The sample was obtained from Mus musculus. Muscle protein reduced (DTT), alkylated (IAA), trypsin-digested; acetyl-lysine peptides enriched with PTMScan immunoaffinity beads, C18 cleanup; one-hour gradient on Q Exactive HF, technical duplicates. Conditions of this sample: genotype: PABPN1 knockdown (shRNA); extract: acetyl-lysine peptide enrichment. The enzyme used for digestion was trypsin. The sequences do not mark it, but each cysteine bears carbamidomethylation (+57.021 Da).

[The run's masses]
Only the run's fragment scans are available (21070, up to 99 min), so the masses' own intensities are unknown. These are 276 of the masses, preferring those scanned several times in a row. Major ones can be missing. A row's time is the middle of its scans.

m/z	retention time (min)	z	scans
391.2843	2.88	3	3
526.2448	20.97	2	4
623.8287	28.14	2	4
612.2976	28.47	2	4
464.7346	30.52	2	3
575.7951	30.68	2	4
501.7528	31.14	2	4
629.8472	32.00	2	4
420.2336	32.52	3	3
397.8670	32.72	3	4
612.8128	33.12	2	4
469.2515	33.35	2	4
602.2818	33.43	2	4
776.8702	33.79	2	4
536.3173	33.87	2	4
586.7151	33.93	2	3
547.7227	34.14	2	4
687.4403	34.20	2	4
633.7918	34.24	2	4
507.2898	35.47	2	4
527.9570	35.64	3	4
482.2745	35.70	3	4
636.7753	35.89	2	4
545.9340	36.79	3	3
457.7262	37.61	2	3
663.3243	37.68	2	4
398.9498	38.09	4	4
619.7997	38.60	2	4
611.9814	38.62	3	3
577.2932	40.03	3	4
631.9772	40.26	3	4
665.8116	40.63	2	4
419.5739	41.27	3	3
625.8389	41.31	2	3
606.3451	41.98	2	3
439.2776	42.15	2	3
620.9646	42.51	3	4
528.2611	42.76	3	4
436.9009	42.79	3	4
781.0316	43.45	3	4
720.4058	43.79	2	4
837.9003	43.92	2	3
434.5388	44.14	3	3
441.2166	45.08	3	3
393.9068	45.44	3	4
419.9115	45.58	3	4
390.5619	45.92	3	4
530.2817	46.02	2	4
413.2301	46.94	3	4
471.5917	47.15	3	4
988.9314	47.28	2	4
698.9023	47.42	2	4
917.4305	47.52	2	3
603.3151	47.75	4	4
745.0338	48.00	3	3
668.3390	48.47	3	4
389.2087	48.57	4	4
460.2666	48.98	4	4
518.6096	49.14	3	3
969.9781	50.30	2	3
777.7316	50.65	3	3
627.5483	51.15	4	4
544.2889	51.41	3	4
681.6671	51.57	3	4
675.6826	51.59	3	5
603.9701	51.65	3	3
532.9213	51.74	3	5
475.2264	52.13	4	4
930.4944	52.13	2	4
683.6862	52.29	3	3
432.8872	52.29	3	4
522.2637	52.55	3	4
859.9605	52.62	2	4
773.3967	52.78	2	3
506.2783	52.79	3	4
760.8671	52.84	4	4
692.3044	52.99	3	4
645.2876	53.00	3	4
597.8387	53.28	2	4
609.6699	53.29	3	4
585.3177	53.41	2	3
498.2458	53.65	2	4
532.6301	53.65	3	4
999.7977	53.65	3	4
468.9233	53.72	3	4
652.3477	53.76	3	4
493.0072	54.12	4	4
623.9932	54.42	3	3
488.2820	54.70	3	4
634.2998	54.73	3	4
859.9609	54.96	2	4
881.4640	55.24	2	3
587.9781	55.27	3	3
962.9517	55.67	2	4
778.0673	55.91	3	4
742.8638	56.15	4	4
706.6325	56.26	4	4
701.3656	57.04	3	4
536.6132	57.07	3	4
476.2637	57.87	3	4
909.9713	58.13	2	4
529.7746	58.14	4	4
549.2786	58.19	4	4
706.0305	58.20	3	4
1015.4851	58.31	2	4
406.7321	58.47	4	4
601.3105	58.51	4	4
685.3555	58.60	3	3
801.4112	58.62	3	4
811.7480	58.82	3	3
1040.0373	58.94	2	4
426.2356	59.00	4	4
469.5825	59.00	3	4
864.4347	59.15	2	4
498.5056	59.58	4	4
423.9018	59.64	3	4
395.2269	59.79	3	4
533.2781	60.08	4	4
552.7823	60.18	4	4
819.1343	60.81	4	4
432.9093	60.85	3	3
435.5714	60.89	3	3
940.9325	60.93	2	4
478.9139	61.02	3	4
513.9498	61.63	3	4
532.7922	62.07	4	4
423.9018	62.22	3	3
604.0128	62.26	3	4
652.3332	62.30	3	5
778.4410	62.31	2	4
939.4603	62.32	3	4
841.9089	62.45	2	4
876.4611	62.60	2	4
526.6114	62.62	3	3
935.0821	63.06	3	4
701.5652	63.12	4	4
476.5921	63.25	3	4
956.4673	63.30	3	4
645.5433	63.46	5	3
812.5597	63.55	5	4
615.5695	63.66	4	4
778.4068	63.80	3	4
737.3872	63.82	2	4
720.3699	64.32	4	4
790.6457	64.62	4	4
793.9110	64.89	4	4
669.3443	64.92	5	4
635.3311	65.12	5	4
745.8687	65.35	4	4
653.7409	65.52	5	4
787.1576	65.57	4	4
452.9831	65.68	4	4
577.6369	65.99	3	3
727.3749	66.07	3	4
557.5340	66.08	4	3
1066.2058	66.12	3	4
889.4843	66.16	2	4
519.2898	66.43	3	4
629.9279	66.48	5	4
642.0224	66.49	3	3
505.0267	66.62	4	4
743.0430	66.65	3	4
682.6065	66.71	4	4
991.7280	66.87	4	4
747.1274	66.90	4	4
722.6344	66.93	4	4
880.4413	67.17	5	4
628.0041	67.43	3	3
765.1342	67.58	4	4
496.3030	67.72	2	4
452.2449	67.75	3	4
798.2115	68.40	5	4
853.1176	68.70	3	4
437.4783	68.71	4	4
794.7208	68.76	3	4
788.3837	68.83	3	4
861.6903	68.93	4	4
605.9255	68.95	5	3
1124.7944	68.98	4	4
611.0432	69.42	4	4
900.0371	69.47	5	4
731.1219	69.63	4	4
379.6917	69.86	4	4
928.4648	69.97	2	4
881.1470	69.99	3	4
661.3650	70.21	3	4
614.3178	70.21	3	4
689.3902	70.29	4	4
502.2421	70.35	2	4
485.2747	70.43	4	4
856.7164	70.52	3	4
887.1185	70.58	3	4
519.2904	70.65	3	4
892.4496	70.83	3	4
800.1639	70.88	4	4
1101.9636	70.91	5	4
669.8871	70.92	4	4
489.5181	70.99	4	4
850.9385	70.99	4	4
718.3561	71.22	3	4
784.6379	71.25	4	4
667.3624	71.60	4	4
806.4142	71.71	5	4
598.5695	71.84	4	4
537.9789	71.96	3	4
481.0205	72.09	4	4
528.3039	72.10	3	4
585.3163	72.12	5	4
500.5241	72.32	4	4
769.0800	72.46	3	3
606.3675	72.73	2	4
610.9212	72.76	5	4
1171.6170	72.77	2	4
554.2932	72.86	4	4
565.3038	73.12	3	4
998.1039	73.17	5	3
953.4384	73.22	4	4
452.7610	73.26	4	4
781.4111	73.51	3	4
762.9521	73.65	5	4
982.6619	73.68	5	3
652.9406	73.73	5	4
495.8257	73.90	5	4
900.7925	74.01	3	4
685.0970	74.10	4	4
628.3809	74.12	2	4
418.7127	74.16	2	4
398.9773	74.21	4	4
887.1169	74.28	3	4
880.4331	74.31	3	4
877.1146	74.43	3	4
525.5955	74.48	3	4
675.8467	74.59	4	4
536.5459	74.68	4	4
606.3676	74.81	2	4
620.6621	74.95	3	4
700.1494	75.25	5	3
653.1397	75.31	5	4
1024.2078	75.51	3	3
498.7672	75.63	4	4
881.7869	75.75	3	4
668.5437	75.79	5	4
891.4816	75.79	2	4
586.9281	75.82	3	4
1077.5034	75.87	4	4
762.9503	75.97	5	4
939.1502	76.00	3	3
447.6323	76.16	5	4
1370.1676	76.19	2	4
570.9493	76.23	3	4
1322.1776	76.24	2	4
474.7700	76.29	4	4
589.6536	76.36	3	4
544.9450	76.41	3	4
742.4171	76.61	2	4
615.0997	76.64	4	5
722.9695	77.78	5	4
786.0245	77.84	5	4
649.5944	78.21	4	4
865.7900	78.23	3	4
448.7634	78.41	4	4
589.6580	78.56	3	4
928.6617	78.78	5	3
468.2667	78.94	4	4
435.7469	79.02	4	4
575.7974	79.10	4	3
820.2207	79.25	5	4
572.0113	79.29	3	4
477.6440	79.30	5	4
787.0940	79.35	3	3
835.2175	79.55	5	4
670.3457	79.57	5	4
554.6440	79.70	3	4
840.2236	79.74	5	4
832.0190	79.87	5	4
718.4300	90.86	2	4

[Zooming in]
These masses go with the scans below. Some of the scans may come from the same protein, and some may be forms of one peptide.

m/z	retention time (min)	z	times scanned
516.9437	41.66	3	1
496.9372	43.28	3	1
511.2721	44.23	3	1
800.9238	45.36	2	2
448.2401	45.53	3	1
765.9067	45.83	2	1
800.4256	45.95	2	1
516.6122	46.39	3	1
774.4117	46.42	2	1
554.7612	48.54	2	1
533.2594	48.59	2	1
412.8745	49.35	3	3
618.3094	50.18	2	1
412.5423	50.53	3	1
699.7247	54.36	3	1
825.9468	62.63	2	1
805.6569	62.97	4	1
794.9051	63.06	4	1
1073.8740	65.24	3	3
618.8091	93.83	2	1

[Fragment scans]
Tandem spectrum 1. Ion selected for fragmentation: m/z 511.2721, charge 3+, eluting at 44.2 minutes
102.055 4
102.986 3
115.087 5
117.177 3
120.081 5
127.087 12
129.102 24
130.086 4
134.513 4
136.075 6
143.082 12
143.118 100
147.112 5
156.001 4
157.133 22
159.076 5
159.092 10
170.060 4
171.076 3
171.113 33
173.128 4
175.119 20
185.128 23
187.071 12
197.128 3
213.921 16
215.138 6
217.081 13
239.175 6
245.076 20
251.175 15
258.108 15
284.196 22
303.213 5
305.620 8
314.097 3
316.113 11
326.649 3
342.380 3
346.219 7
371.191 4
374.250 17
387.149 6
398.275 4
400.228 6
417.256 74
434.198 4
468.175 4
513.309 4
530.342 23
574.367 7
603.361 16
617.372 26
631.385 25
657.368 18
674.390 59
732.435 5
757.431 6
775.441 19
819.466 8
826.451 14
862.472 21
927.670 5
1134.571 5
Marked peaks:
175.119,y1
346.219,y2
417.256,y3
530.342,y4
617.372,y5
674.390,y6
775.441,y7
862.472,y8
171.113,b2
284.196,b3
400.228,y3-NH3
513.309,y4-NH3
657.368,y6-NH3
757.431,y7-H2O
143.118,a2
115.087,internal AA-CO
143.082,internal AA
157.133,internal LA-CO
159.076,internal TG
185.128,internal LA
187.071,internal AD
217.081,internal ES
245.076,internal DE
258.108,internal AAD
316.113,internal ADE
371.191,internal LAAD
387.149,internal AADE
102.055,Imm-E
Candidate: GILAADESTGSIAK[+43.0058]R, 90%
Protein: Fructose-bisphosphate aldolase A (Aldoa, P05064)

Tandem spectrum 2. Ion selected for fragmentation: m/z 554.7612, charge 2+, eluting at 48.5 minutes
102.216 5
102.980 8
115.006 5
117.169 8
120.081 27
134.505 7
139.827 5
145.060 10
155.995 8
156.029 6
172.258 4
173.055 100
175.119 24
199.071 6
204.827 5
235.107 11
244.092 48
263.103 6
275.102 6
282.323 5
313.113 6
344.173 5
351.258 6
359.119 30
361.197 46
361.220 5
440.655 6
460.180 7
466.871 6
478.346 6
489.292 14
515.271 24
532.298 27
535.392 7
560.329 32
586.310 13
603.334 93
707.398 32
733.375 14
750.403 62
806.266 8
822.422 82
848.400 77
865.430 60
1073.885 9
Marked peaks:
175.119,y1
361.197,y2
532.298,y3
603.334,y4
750.403,y5
865.430,y6
173.055,b2
244.092,b3
359.119,b4
344.173,y2-NH3
515.271,y3-NH3
586.310,y4-NH3
733.375,y5-NH3
848.400,y6-NH3
145.060,a2
235.107,internal DF-CO
263.103,internal DF
120.081,Imm-F
Candidate: DGADFAK[+43.0058]WR, 90%
Protein: Fructose-bisphosphate aldolase A (Aldoa, P05064) (or a close relative)

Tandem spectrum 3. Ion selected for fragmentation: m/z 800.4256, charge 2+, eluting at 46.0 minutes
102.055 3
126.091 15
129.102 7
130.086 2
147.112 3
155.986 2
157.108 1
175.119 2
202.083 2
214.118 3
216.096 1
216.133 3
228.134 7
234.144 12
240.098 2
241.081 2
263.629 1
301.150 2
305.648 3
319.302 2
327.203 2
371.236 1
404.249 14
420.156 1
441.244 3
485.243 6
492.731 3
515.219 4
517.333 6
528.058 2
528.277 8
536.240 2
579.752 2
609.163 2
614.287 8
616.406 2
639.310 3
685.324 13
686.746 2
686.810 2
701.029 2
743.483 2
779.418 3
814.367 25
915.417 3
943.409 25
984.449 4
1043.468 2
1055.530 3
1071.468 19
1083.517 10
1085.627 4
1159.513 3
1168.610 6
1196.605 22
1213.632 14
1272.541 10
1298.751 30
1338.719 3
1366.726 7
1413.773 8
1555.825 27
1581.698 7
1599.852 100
Marked peaks:
147.112,y1
234.144,y2
404.249,y3
517.333,y4
616.406,y5
1085.627,y9
1298.751,y11
1413.773,y12
515.219,b5
984.449,b9
492.731,b9^2+
1083.517,b10
1196.605,b11
129.102,y1-H2O
130.086,y1-NH3
216.133,y2-H2O
1055.530,a10
1168.610,a11
1599.852,precursor
126.091,Imm-K(ac)-NH3
Candidate: ADDGRPFPQVIK[+42.0106]SK, 99%
Protein: Fructose-bisphosphate aldolase A (Aldoa, P05064)

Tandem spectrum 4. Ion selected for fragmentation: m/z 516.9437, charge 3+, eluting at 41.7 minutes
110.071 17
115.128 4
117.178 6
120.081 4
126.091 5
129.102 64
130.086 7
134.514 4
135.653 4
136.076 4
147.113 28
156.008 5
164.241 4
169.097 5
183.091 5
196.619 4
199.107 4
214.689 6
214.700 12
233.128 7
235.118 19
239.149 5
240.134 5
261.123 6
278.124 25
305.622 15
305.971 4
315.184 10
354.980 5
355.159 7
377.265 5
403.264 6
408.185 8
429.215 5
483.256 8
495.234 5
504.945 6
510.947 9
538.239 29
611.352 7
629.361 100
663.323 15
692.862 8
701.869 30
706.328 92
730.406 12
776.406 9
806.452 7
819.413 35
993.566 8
Marked peaks:
147.113,y1
403.264,y3
629.361,y5
315.184,y5^2+
730.406,y6
278.124,b2
538.239,b4
706.328,b6
819.413,b7
129.102,y1-H2O
130.086,y1-NH3
611.352,y5-H2O
993.566,y9-H2O
169.097,internal PA
199.107,internal TP
233.128,internal PY-CO
235.118,internal HP
261.123,internal PY
355.159,internal PEQ
429.215,internal PYPA
483.256,internal PEQK
495.234,internal HPYP
110.071,Imm-H
136.076,Imm-Y
Candidate: [+43.0058]-PHPYPALTPEQKK, 90%
Protein: Fructose-bisphosphate aldolase A (Aldoa, P05064)

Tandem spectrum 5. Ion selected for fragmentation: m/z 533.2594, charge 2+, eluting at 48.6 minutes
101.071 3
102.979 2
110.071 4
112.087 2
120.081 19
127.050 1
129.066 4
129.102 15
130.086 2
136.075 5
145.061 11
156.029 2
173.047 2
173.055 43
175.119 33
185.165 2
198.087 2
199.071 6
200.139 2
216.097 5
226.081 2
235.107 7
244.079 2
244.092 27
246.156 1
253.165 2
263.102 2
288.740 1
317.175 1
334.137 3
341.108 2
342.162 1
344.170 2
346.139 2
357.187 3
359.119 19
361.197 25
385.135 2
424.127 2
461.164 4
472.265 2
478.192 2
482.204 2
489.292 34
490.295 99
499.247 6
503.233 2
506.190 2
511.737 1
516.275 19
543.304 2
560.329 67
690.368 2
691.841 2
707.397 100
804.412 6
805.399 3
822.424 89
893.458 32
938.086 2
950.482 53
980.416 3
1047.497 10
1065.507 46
Relative to scan 2, this peptide measures about 43.00 Da lighter. Recurring here: that scan's b2, b3, b4, y1 and y2. Moved by the same mass: that scan's y3 to 489.292, y4 to 560.329, y5 to 707.397, y6 to 822.424.
Marked peaks:
175.119,y1
361.197,y2
489.292,y3
560.329,y4
707.397,y5
822.424,y6
893.458,y7
950.482,y8
173.055,b2
244.092,b3
359.119,b4
506.190,b5
344.170,y2-NH3
472.265,y3-NH3
543.304,y4-NH3
690.368,y5-NH3
804.412,y6-H2O
805.399,y6-NH3
226.081,b3-H2O
341.108,b4-H2O
145.061,a2
216.097,a3
478.192,a5
1065.507,precursor
101.071,internal GA-CO
129.066,internal GA
200.139,internal AK
235.107,internal DF-CO
263.102,internal DF
334.137,internal ADF
112.087,Imm-R-NH3
120.081,Imm-F
Candidate: DGADFAKWR, 99%
Protein: Fructose-bisphosphate aldolase A (Aldoa, P05064) (or a close relative)

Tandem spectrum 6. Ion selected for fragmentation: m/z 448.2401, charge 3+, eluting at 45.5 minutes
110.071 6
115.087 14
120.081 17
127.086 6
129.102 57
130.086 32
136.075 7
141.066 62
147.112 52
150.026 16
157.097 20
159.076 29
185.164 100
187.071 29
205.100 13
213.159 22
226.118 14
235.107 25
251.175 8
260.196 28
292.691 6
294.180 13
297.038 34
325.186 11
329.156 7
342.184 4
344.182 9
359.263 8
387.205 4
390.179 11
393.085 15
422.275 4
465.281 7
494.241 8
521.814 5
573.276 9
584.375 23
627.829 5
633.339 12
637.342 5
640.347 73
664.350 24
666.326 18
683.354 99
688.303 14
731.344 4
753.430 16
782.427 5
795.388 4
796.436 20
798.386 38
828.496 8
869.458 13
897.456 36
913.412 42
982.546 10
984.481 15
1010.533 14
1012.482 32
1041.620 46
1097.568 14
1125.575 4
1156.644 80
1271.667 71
Relative to scan 3, the neutral mass is about 257.14 Da lighter. The peaks in common include scan 3's y1. Shifted by that mass: scan 3's y4 to 260.196 (y2 here), y5 to 359.263 (y3 here), y9 to 828.496 (y7 here), y11 to 1041.620 (y9 here), y12 to 1156.644 (y10 here).
Marked peaks:
147.112,y1
260.196,y2
359.263,y3
584.375,y5
292.691,y5^2+
828.496,y7
1041.620,y9
1156.644,y10
1271.667,y11
187.071,b2
129.102,y1-H2O
130.086,y1-NH3
627.829,y11-NH3^2+
159.076,a2
325.186,internal PQV
329.156,internal DGR
120.081,Imm-F
Candidate: ADDGRPFPQVIK, 99%
Protein: Fructose-bisphosphate aldolase A (Aldoa, P05064)

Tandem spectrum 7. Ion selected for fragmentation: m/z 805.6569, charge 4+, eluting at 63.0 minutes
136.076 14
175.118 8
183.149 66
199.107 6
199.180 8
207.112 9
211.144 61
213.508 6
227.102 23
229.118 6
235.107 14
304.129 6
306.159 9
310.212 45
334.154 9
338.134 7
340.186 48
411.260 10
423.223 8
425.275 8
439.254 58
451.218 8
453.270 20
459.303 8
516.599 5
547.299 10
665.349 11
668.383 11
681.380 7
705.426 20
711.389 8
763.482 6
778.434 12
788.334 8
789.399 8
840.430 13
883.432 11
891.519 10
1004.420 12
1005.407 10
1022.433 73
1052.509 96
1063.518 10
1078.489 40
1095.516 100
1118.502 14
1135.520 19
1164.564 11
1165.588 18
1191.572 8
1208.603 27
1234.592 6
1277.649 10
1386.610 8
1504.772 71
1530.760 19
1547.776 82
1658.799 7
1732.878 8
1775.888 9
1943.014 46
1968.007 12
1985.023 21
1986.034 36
Marked peaks:
175.118,y1
459.303,y3
711.389,y5
883.432,y7
1095.516,y9
1208.603,y10
1547.776,y13
516.599,y13^3+
1775.888,y15
1986.034,y17
235.107,b2
1022.433,b9
1135.520,b10
1234.592,b11
1078.489,y9-NH3
1191.572,y10-NH3
1530.760,y13-NH3
1658.799,y14-H2O
1968.007,y17-H2O
304.129,b3-H2O
1004.420,b9-H2O
1005.407,b9-NH3
1118.502,b10-NH3
207.112,a2
183.149,internal PI-CO
199.107,internal EP-CO
211.144,internal PI
227.102,internal EP
229.118,internal VE
310.212,internal IVP
340.186,internal PEI
439.254,internal PIVE
453.270,internal PEIL
665.349,internal PIVEPE
136.076,Imm-Y
Candidate: YASICQQNGIVPIVEPEILPDGDHDLK[+43.0058]R, 40%; alternatively another sequence or form, 60%
Protein: Fructose-bisphosphate aldolase A (Aldoa, P05064) (or a close relative), if the peptide is right

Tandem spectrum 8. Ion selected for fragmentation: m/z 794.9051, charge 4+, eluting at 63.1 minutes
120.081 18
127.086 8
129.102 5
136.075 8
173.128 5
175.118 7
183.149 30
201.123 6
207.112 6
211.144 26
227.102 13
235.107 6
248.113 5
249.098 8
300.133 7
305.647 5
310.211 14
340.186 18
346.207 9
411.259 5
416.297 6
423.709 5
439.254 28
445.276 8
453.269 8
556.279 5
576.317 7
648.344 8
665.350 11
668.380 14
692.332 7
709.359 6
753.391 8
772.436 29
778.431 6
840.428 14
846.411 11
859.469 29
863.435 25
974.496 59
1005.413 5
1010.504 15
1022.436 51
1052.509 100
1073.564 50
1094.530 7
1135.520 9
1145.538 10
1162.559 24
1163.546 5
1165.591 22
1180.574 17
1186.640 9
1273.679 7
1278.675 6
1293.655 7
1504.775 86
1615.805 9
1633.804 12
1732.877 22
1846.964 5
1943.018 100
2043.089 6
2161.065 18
Marked peaks:
175.118,y1
416.297,y3
668.380,y5
840.428,y7
1052.509,y9
1165.591,y10
1278.675,y11
1504.775,y13
1633.804,y14
1732.877,y15
1943.018,y17
648.344,y17^3+
235.107,b2
1022.436,b9
1135.520,b10
1615.805,y14-H2O
1005.413,b9-NH3
207.112,a2
173.128,internal SI-CO
183.149,internal PI-CO
201.123,internal SI
211.144,internal PI
227.102,internal EP
310.211,internal IVP
340.186,internal PEI
439.254,internal PIVE
453.269,internal PEIL
665.350,internal PIVEPE
136.075,Imm-Y
Candidate: YASICQQNGIVPIVEPEILPDGDHDLKR, 99%
Protein: Fructose-bisphosphate aldolase A (Aldoa, P05064) (or a close relative)

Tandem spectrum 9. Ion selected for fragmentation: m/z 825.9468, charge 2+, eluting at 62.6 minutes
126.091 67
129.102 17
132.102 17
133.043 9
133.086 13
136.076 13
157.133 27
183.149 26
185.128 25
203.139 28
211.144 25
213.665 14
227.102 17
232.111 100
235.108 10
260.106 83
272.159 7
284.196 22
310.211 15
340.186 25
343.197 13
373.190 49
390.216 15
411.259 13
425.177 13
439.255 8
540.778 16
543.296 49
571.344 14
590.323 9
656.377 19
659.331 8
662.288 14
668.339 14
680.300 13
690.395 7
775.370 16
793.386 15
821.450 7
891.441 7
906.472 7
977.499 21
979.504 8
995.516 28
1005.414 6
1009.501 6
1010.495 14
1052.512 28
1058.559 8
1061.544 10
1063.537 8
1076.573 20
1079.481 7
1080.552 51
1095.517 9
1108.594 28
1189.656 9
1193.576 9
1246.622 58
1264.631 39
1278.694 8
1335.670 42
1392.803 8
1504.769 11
Marked peaks:
132.102,y1
203.139,y2
571.344,y6
995.516,y10
1108.594,y11
1278.694,y12
260.106,b2
373.190,b3
543.296,b4
656.377,b5
979.504,b8
1080.552,b9
540.778,b9^2+
1264.631,b11
1335.670,b12
668.339,b12^2+
185.128,y2-H2O
977.499,y10-H2O
1246.622,b11-H2O
659.331,b12-H2O^2+
133.043,a1
232.111,a2
272.159,internal SAL
284.196,internal LK[+42.0106]
343.197,internal SALA
425.177,internal GEHT
126.091,Imm-K(ac)-NH3
Candidate: CVLK[+42.0106]IGEHTPSALAI, 99%
Protein: Fructose-bisphosphate aldolase A (Aldoa, P05064)

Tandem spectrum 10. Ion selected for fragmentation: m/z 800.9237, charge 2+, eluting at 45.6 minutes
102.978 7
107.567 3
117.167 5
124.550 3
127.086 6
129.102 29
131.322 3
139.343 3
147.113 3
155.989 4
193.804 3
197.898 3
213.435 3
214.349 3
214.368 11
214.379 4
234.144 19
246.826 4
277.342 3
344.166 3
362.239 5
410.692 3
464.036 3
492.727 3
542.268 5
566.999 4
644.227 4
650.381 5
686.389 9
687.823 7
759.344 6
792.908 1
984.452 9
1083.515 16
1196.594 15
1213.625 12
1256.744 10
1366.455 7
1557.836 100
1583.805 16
Marked peaks:
147.113,y1
234.144,y2
759.344,b7
984.452,b9
492.727,b9^2+
1083.515,b10
542.268,b10^2+
1196.594,b11
129.102,y1-H2O
Candidate: ADDGRPFPQVIK[+42.0106]SK at M+1, 75%; alternatively another sequence or form, 25%
Protein: Fructose-bisphosphate aldolase A (Aldoa, P05064), if the peptide is right

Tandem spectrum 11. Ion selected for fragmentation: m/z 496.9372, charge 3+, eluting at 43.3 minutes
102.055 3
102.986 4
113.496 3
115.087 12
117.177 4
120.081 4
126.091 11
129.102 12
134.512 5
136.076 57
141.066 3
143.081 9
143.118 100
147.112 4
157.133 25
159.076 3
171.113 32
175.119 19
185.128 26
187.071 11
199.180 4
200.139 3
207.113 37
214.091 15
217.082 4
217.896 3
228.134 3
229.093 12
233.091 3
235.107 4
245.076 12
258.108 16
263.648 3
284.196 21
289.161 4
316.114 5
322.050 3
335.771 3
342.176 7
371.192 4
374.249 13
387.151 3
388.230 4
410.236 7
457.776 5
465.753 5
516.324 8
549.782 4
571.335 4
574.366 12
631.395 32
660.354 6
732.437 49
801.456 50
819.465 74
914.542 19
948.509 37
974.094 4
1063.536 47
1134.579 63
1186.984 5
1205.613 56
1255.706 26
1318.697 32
Against scan 1, this peptide measures about 43.00 Da lighter. The peaks in common include that scan's b2, b3 and y1. Shifted by that mass: that scan's y3 to 374.249, y5 to 574.366, y6 to 631.395, y7 to 732.437, y8 to 819.465.
Marked peaks:
175.119,y1
374.249,y3
574.366,y5
631.395,y6
732.437,y7
819.465,y8
410.236,y8^2+
948.509,y9
1063.536,y10
1134.579,y11
1205.613,y12
1318.697,y13
171.113,b2
284.196,b3
801.456,y8-H2O
465.753,y9-H2O^2+
143.118,a2
115.087,internal AA-CO
141.066,internal TG-H2O
143.081,internal AA
157.133,internal LA-CO
159.076,internal TG
185.128,internal LA
187.071,internal AD
200.139,internal AK
217.082,internal ES
245.076,internal DE
258.108,internal AAD
316.114,internal ADE
371.192,internal LAAD
387.151,internal AADE
102.055,Imm-E
Candidate: GILAADESTGSIAKR, 99%
Protein: Fructose-bisphosphate aldolase A (Aldoa, P05064)

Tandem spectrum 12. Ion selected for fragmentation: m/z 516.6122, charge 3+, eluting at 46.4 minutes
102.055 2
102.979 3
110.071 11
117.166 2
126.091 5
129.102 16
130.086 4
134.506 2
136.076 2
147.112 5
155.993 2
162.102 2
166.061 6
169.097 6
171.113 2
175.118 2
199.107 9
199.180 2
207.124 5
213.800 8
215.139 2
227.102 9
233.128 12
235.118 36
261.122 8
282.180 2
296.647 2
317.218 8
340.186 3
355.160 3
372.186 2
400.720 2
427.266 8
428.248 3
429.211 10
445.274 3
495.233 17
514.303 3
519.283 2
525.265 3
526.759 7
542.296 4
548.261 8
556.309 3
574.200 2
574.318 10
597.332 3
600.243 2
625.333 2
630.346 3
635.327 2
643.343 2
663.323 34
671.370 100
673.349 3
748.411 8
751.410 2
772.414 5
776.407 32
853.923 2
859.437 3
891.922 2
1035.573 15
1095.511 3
Marked peaks:
147.112,y1
317.218,y2
445.274,y3
574.318,y4
671.370,y5
772.414,y6
235.118,b2
495.233,b4
296.647,b5^2+
663.323,b6
776.407,b7
129.102,y1-H2O
130.086,y1-NH3
427.266,y3-H2O
428.248,y3-NH3
556.309,y4-H2O
1035.573,y9-H2O
859.437,b8-H2O
207.124,a2
635.327,a6
748.411,a7
169.097,internal PA
171.113,internal TP-CO
199.107,internal TP
215.139,internal LT
227.102,internal PE
233.128,internal PY-CO
261.122,internal PY
282.180,internal PAL
355.160,internal PEQ
429.211,internal PYPA
525.265,internal PEQK[+42.0106]
542.296,internal PYPAL
643.343,internal PYPALT
102.055,Imm-E
110.071,Imm-H
126.091,Imm-K(ac)-NH3
136.076,Imm-Y
Candidate: PHPYPALTPEQK[+42.0106]K, 99%
Protein: Fructose-bisphosphate aldolase A (Aldoa, P05064)

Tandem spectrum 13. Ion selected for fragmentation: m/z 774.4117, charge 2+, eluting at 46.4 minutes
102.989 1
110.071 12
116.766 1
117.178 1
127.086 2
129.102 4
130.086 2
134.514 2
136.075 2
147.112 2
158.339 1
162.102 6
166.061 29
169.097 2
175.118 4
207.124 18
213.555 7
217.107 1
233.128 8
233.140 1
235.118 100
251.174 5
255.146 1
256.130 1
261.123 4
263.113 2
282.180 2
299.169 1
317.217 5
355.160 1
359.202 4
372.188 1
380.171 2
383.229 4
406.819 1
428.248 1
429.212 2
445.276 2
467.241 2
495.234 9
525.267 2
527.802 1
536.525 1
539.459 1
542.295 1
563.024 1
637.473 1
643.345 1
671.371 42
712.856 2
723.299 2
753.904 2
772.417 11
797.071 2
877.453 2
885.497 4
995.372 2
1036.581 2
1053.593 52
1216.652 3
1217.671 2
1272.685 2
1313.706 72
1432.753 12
The same neutral mass as scan 12, at another charge and at about the same time. The peaks in common include scan 12's b2, b4, y1, y2, y3, y5 and y6.
Marked peaks:
147.112,y1
317.217,y2
445.276,y3
671.371,y5
772.417,y6
885.497,y7
1053.593,y9
1216.652,y10
1313.706,y11
235.118,b2
495.234,b4
877.453,b8
129.102,y1-H2O
130.086,y1-NH3
428.248,y3-NH3
1432.753,y12-H2O
217.107,b2-H2O
207.124,a2
467.241,a4
169.097,internal PA
233.128,internal PY-CO
261.123,internal PY
282.180,internal PAL
299.169,internal QK[+42.0106]
355.160,internal PEQ
383.229,internal PALT
429.212,internal PYPA
525.267,internal PEQK[+42.0106]
542.295,internal PYPAL
643.345,internal PYPALT
110.071,Imm-H
136.075,Imm-Y
Candidate: PHPYPALTPEQK[+42.0106]K, 99%
Protein: Fructose-bisphosphate aldolase A (Aldoa, P05064)

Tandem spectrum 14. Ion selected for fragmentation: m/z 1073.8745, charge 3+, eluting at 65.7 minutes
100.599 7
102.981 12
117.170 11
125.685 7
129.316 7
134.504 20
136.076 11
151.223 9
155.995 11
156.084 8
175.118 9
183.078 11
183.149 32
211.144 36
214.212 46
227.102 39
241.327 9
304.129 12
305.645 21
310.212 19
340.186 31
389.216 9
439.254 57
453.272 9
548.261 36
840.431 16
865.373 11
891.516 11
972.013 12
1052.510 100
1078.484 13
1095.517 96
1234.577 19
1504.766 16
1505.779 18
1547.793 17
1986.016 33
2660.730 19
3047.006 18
Marked peaks: no assignments
Candidate: no confident match

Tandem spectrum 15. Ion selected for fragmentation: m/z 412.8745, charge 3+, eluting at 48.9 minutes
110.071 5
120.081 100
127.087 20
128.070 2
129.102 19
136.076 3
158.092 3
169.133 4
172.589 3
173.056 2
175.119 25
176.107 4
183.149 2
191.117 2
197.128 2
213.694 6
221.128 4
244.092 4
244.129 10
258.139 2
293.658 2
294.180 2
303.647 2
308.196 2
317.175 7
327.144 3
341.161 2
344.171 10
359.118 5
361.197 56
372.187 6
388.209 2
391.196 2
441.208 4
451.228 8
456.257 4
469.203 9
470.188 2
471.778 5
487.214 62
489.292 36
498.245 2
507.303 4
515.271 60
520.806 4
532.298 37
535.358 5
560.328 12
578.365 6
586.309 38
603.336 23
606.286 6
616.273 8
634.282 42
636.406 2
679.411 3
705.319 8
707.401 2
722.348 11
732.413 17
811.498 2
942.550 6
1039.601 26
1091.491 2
Relative to scan 2, this peptide measures about 128.09 Da heavier. The peaks in common include that scan's y1, y2, y3 and y4. Moved by the same mass: that scan's b3 to 372.187 (b4 here), b4 to 487.214 (b5 here).
Marked peaks:
175.119,y1
361.197,y2
532.298,y3
603.336,y4
244.129,b2
372.187,b4
487.214,b5
634.282,b6
705.319,b7
158.092,y1-NH3
344.171,y2-NH3
172.589,y2-NH3^2+
515.271,y3-NH3
258.139,y3-NH3^2+
586.309,y4-NH3
293.658,y4-NH3^2+
1091.491,y9-NH3
469.203,b5-H2O
470.188,b5-NH3
616.273,b6-H2O
606.286,a6
173.056,internal DG
244.092,internal DGA
359.118,internal DGAD
120.081,Imm-F
Candidate: KDGADFAK[+43.0058]WR, 90%
Protein: Fructose-bisphosphate aldolase A (Aldoa, P05064) (or a close relative)

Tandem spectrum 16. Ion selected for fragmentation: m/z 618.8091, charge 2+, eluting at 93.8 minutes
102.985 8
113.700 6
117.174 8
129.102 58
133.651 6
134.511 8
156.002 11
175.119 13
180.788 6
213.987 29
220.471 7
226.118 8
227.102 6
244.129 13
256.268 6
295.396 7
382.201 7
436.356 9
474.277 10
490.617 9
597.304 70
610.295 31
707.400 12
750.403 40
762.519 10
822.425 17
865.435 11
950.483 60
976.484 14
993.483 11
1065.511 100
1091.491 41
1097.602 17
Marked peaks:
175.119,y1
750.403,y5
865.435,y6
993.483,y8
244.129,b2
1091.491,y9-NH3
226.118,b2-H2O
227.102,b2-NH3
610.295,precursor-NH3^2+
Candidate: KDGADFAK[+43.0058]WR, 30%; alternatively K[+43.0058]DGADFAKWR, 5%; alternatively another sequence or form, 65%
Too few site-determining ions to place the modification firmly.
Protein: Fructose-bisphosphate aldolase A (Aldoa, P05064) (or a close relative), if the peptide is right

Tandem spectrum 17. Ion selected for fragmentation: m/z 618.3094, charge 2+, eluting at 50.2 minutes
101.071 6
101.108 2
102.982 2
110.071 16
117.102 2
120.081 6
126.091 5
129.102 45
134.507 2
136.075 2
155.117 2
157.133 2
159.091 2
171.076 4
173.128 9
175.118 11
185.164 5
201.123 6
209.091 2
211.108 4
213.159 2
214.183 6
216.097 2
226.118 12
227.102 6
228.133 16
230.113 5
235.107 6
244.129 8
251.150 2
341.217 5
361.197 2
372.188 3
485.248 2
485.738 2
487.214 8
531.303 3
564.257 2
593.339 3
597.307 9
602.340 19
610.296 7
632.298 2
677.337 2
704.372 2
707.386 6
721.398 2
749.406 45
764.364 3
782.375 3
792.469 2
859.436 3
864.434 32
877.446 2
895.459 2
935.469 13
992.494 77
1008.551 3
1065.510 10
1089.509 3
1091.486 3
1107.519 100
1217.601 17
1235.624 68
Compared with scan 15, the neutral mass is about 1.00 Da lighter. Shared peaks include that scan's b2, b4, b5, y1 and y2. Moved by the same mass: scan 15's y3 to 531.303, y4 to 602.340.
Marked peaks:
175.118,y1
361.197,y2
531.303,y3
602.340,y4
749.406,y5
864.434,y6
935.469,y7
992.494,y8
1107.519,y9
244.129,b2
372.188,b4
487.214,b5
1089.509,y9-H2O
226.118,b2-H2O
227.102,b2-NH3
235.107,b5-H2O^2+
101.108,a1
120.081,Imm-F
126.091,Imm-K(ac)-NH3
159.091,Imm-W
Candidate: KDGADFAK[+42.0106]WR, 99%
Protein: Fructose-bisphosphate aldolase A (Aldoa, P05064) (or a close relative)

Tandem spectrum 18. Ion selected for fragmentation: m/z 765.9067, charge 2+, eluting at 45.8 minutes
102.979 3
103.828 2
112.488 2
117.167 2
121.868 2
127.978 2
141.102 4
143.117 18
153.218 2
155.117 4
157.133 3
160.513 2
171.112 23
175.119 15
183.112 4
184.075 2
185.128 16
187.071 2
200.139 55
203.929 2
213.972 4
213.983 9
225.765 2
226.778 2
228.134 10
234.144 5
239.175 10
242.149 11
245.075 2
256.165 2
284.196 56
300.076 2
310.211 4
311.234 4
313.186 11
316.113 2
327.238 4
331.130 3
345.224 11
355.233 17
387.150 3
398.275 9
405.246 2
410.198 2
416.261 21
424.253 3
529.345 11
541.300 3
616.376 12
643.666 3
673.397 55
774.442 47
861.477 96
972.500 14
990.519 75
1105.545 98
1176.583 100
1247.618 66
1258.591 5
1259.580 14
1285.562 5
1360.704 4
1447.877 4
Against scan 11, this peptide measures about 42.01 Da heavier. The peaks in common include scan 11's b2, b3 and y1. Moved by the same mass: that scan's y3 to 416.261, y5 to 616.376, y6 to 673.397, y7 to 774.442, y8 to 861.477.
Marked peaks:
175.119,y1
345.224,y2
416.261,y3
529.345,y4
616.376,y5
673.397,y6
774.442,y7
861.477,y8
990.519,y9
1105.545,y10
1176.583,y11
1247.618,y12
1360.704,y13
171.112,b2
284.196,b3
355.233,b4
541.300,b6
972.500,y9-H2O
143.117,a2
327.238,a4
157.133,internal LA-CO
185.128,internal LA
187.071,internal AD
242.149,internal AK[+42.0106]
245.075,internal DE
256.165,internal LAA
316.113,internal ADE
387.150,internal AADE
Candidate: GILAADESTGSIAK[+42.0106]R, 99%
Protein: Fructose-bisphosphate aldolase A (Aldoa, P05064)

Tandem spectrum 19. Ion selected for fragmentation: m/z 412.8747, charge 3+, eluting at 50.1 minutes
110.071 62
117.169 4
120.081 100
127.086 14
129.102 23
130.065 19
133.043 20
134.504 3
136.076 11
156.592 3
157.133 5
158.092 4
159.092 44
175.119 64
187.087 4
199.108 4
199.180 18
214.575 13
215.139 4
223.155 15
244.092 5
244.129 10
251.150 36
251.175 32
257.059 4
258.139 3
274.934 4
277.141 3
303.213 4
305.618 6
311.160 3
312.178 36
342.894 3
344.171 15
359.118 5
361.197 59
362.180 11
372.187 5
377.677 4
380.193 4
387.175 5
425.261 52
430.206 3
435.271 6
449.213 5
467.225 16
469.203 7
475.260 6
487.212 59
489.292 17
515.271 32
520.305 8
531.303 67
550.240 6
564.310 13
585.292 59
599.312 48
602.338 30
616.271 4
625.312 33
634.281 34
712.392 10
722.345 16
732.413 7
Marked peaks:
175.119,y1
361.197,y2
531.303,y3
602.338,y4
244.129,b2
372.187,b4
487.212,b5
634.281,b6
158.092,y1-NH3
344.171,y2-NH3
469.203,b5-H2O
616.271,b6-H2O
244.092,internal DGA
359.118,internal DGAD
120.081,Imm-F
159.092,Imm-W
Candidate: KDGADFAK[+42.0106]WR at M+1, 99%
Protein: Fructose-bisphosphate aldolase A (Aldoa, P05064) (or a close relative)

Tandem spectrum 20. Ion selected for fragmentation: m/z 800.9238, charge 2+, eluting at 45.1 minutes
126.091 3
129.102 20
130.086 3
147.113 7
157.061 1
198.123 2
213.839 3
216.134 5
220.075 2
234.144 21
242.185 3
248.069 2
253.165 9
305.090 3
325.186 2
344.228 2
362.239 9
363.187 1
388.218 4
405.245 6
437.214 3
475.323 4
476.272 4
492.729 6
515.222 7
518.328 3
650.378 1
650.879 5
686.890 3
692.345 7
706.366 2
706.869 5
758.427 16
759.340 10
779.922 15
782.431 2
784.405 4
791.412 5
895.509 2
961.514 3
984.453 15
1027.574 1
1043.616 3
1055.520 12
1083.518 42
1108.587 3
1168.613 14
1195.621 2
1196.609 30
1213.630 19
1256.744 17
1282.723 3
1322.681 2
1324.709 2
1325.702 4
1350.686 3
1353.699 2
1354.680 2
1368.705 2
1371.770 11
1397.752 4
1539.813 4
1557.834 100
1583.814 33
Against scan 3, the neutral mass is about 1.00 Da heavier. Recurring here: that scan's b5, b9, b9^2+, b10, b11, y1 and y2. Moved by the same mass: that scan's y3 to 405.245, y4 to 518.328.
Marked peaks:
147.113,y1
234.144,y2
405.245,y3
518.328,y4
650.378,y11^2+
515.222,b5
759.340,b7
984.453,b9
492.729,b9^2+
1083.518,b10
1196.609,b11
129.102,y1-H2O
130.086,y1-NH3
216.134,y2-H2O
388.218,y3-NH3
1282.723,y11-NH3
1397.752,y12-NH3
1350.686,b12-NH3
1055.520,a10
1168.613,a11
325.186,internal PQV
Candidate: ADDGRPFPQVIK[+43.0058]SK, 90%
Protein: Fructose-bisphosphate aldolase A (Aldoa, P05064)

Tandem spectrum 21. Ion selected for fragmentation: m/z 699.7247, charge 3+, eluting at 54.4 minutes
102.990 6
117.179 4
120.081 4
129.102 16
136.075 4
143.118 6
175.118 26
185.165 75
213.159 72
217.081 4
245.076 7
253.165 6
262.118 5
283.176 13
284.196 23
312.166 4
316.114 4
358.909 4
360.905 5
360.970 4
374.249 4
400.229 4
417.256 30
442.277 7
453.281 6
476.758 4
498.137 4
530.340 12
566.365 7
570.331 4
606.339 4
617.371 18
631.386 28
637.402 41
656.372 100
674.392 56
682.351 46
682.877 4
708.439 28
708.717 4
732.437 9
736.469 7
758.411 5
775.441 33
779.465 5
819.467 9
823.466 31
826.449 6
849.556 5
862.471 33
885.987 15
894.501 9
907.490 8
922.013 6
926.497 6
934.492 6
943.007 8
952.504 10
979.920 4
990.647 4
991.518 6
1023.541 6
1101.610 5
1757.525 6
Against scan 1, this peptide measures about 565.36 Da heavier. The peaks in common include scan 1's y1, y3, y4, y5, y6, y7 and y8. Shifted by that mass: scan 1's b2 to 736.469 (b8 here), b3 to 849.556 (b9 here).
Marked peaks:
175.118,y1
417.256,y3
530.340,y4
617.371,y5
674.392,y6
775.441,y7
862.471,y8
991.518,y9
907.490,y18^2+
943.007,y19^2+
213.159,b2
284.196,b3
566.365,b6
736.469,b8
849.556,b9
400.229,y3-NH3
758.411,y7-NH3
934.492,y19-NH3^2+
185.165,a2
217.081,internal ES
245.076,internal DE
283.176,internal PGK
316.114,internal ADE
453.281,internal PGKGI
Candidate: IVAPGKGILAADESTGSIAK[+43.0058]R, 90%
Protein: Fructose-bisphosphate aldolase A (Aldoa, P05064)

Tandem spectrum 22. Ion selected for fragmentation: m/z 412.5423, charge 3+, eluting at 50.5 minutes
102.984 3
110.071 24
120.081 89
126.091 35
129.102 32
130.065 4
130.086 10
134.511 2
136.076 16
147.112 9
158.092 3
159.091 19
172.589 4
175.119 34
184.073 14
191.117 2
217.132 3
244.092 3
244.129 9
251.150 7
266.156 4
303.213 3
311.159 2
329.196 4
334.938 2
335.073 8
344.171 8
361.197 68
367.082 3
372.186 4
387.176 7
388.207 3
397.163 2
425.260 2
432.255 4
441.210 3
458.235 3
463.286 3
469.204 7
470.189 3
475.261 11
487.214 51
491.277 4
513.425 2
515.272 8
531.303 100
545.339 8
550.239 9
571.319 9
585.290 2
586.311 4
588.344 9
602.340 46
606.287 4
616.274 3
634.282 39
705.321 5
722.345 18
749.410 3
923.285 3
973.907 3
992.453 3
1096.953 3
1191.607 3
Same neutral mass as scan 17, in a different charge state and at about the same time. Shared peaks include scan 17's b2, b4, b5, y1, y2, y3, y4 and y5.
Marked peaks:
175.119,y1
361.197,y2
531.303,y3
266.156,y3^2+
602.340,y4
749.410,y5
244.129,b2
372.186,b4
487.214,b5
634.282,b6
705.321,b7
158.092,y1-NH3
344.171,y2-NH3
172.589,y2-NH3^2+
469.204,b5-H2O
470.189,b5-NH3
616.274,b6-H2O
606.287,a6
244.092,internal DGA
120.081,Imm-F
126.091,Imm-K(ac)-NH3
159.091,Imm-W
Candidate: KDGADFAK[+42.0106]WR, 99%
Protein: Fructose-bisphosphate aldolase A (Aldoa, P05064) (or a close relative)

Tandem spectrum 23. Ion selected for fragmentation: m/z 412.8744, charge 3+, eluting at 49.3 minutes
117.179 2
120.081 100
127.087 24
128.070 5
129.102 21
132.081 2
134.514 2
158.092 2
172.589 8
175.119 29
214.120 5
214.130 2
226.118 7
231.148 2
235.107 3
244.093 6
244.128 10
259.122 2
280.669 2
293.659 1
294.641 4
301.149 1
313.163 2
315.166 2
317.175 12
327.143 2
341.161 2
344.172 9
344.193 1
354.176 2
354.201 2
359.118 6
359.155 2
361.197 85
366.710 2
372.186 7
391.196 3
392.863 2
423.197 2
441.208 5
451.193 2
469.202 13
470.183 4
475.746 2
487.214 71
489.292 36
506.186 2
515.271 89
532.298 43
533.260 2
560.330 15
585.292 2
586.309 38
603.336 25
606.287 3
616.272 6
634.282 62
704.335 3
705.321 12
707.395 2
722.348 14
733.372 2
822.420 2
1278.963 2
Marked peaks:
175.119,y1
361.197,y2
244.128,b2
301.149,b3
372.186,b4
487.214,b5
634.282,b6
705.321,b7
158.092,y1-NH3
344.172,y2-NH3
172.589,y2-NH3^2+
226.118,b2-H2O
354.176,b4-H2O
469.202,b5-H2O
470.183,b5-NH3
235.107,b5-H2O^2+
616.272,b6-H2O
344.193,a4
606.287,a6
244.093,internal DGA
359.118,internal DGAD
120.081,Imm-F
Candidate: KDGADFAK[+42.0106]WR at M+1, 95%
Protein: Fructose-bisphosphate aldolase A (Aldoa, P05064) (or a close relative)

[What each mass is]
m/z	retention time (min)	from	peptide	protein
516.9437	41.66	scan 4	[+43.0058]-PHPYPALTPEQKK	Aldoa
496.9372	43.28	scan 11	GILAADESTGSIAKR	Aldoa
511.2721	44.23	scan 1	GILAADESTGSIAK[+43.0058]R	Aldoa
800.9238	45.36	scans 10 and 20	ADDGRPFPQVIK[+43.0058]SK	Aldoa
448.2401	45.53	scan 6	ADDGRPFPQVIK	Aldoa
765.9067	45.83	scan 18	GILAADESTGSIAK[+42.0106]R	Aldoa
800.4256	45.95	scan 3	ADDGRPFPQVIK[+42.0106]SK	Aldoa
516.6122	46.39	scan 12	PHPYPALTPEQK[+42.0106]K	Aldoa
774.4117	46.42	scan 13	PHPYPALTPEQK[+42.0106]K	Aldoa
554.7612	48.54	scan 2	DGADFAK[+43.0058]WR	Aldoa (or a close relative)
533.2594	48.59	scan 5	DGADFAKWR	Aldoa (or a close relative)
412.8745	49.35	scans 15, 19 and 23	KDGADFAK[+42.0106]WR at M+1	Aldoa (or a close relative)
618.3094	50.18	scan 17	KDGADFAK[+42.0106]WR	Aldoa (or a close relative)
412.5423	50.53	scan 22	KDGADFAK[+42.0106]WR	Aldoa (or a close relative)
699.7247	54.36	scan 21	IVAPGKGILAADESTGSIAK[+43.0058]R	Aldoa
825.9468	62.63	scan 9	CVLK[+42.0106]IGEHTPSALAI	Aldoa
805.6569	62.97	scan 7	YASICQQNGIVPIVEPEILPDGDHDLK[+43.0058]R (only a guess)	Aldoa (or a close relative), if the peptide is right
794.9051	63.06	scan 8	YASICQQNGIVPIVEPEILPDGDHDLKR	Aldoa (or a close relative)
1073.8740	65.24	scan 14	unassigned	-
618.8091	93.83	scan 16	KDGADFAK[+43.0058]WR (only a guess)	Aldoa (or a close relative), if the peptide is right

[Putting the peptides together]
- Scans 1, 2, 3, 4, 5, 6, 8, 9, 11, 12, 13, 15, 17, 18, 19, 20, 21, 22 and 23: 9 peptides of Fructose-bisphosphate aldolase A (Aldoa, P05064). These scans cover residues 2-14, 23-43, 88-101, 140-164 and 174-201 of its 364 residues. 3 of the peptides could also come from a close relative. Scans 7, 10 and 16 may belong here too.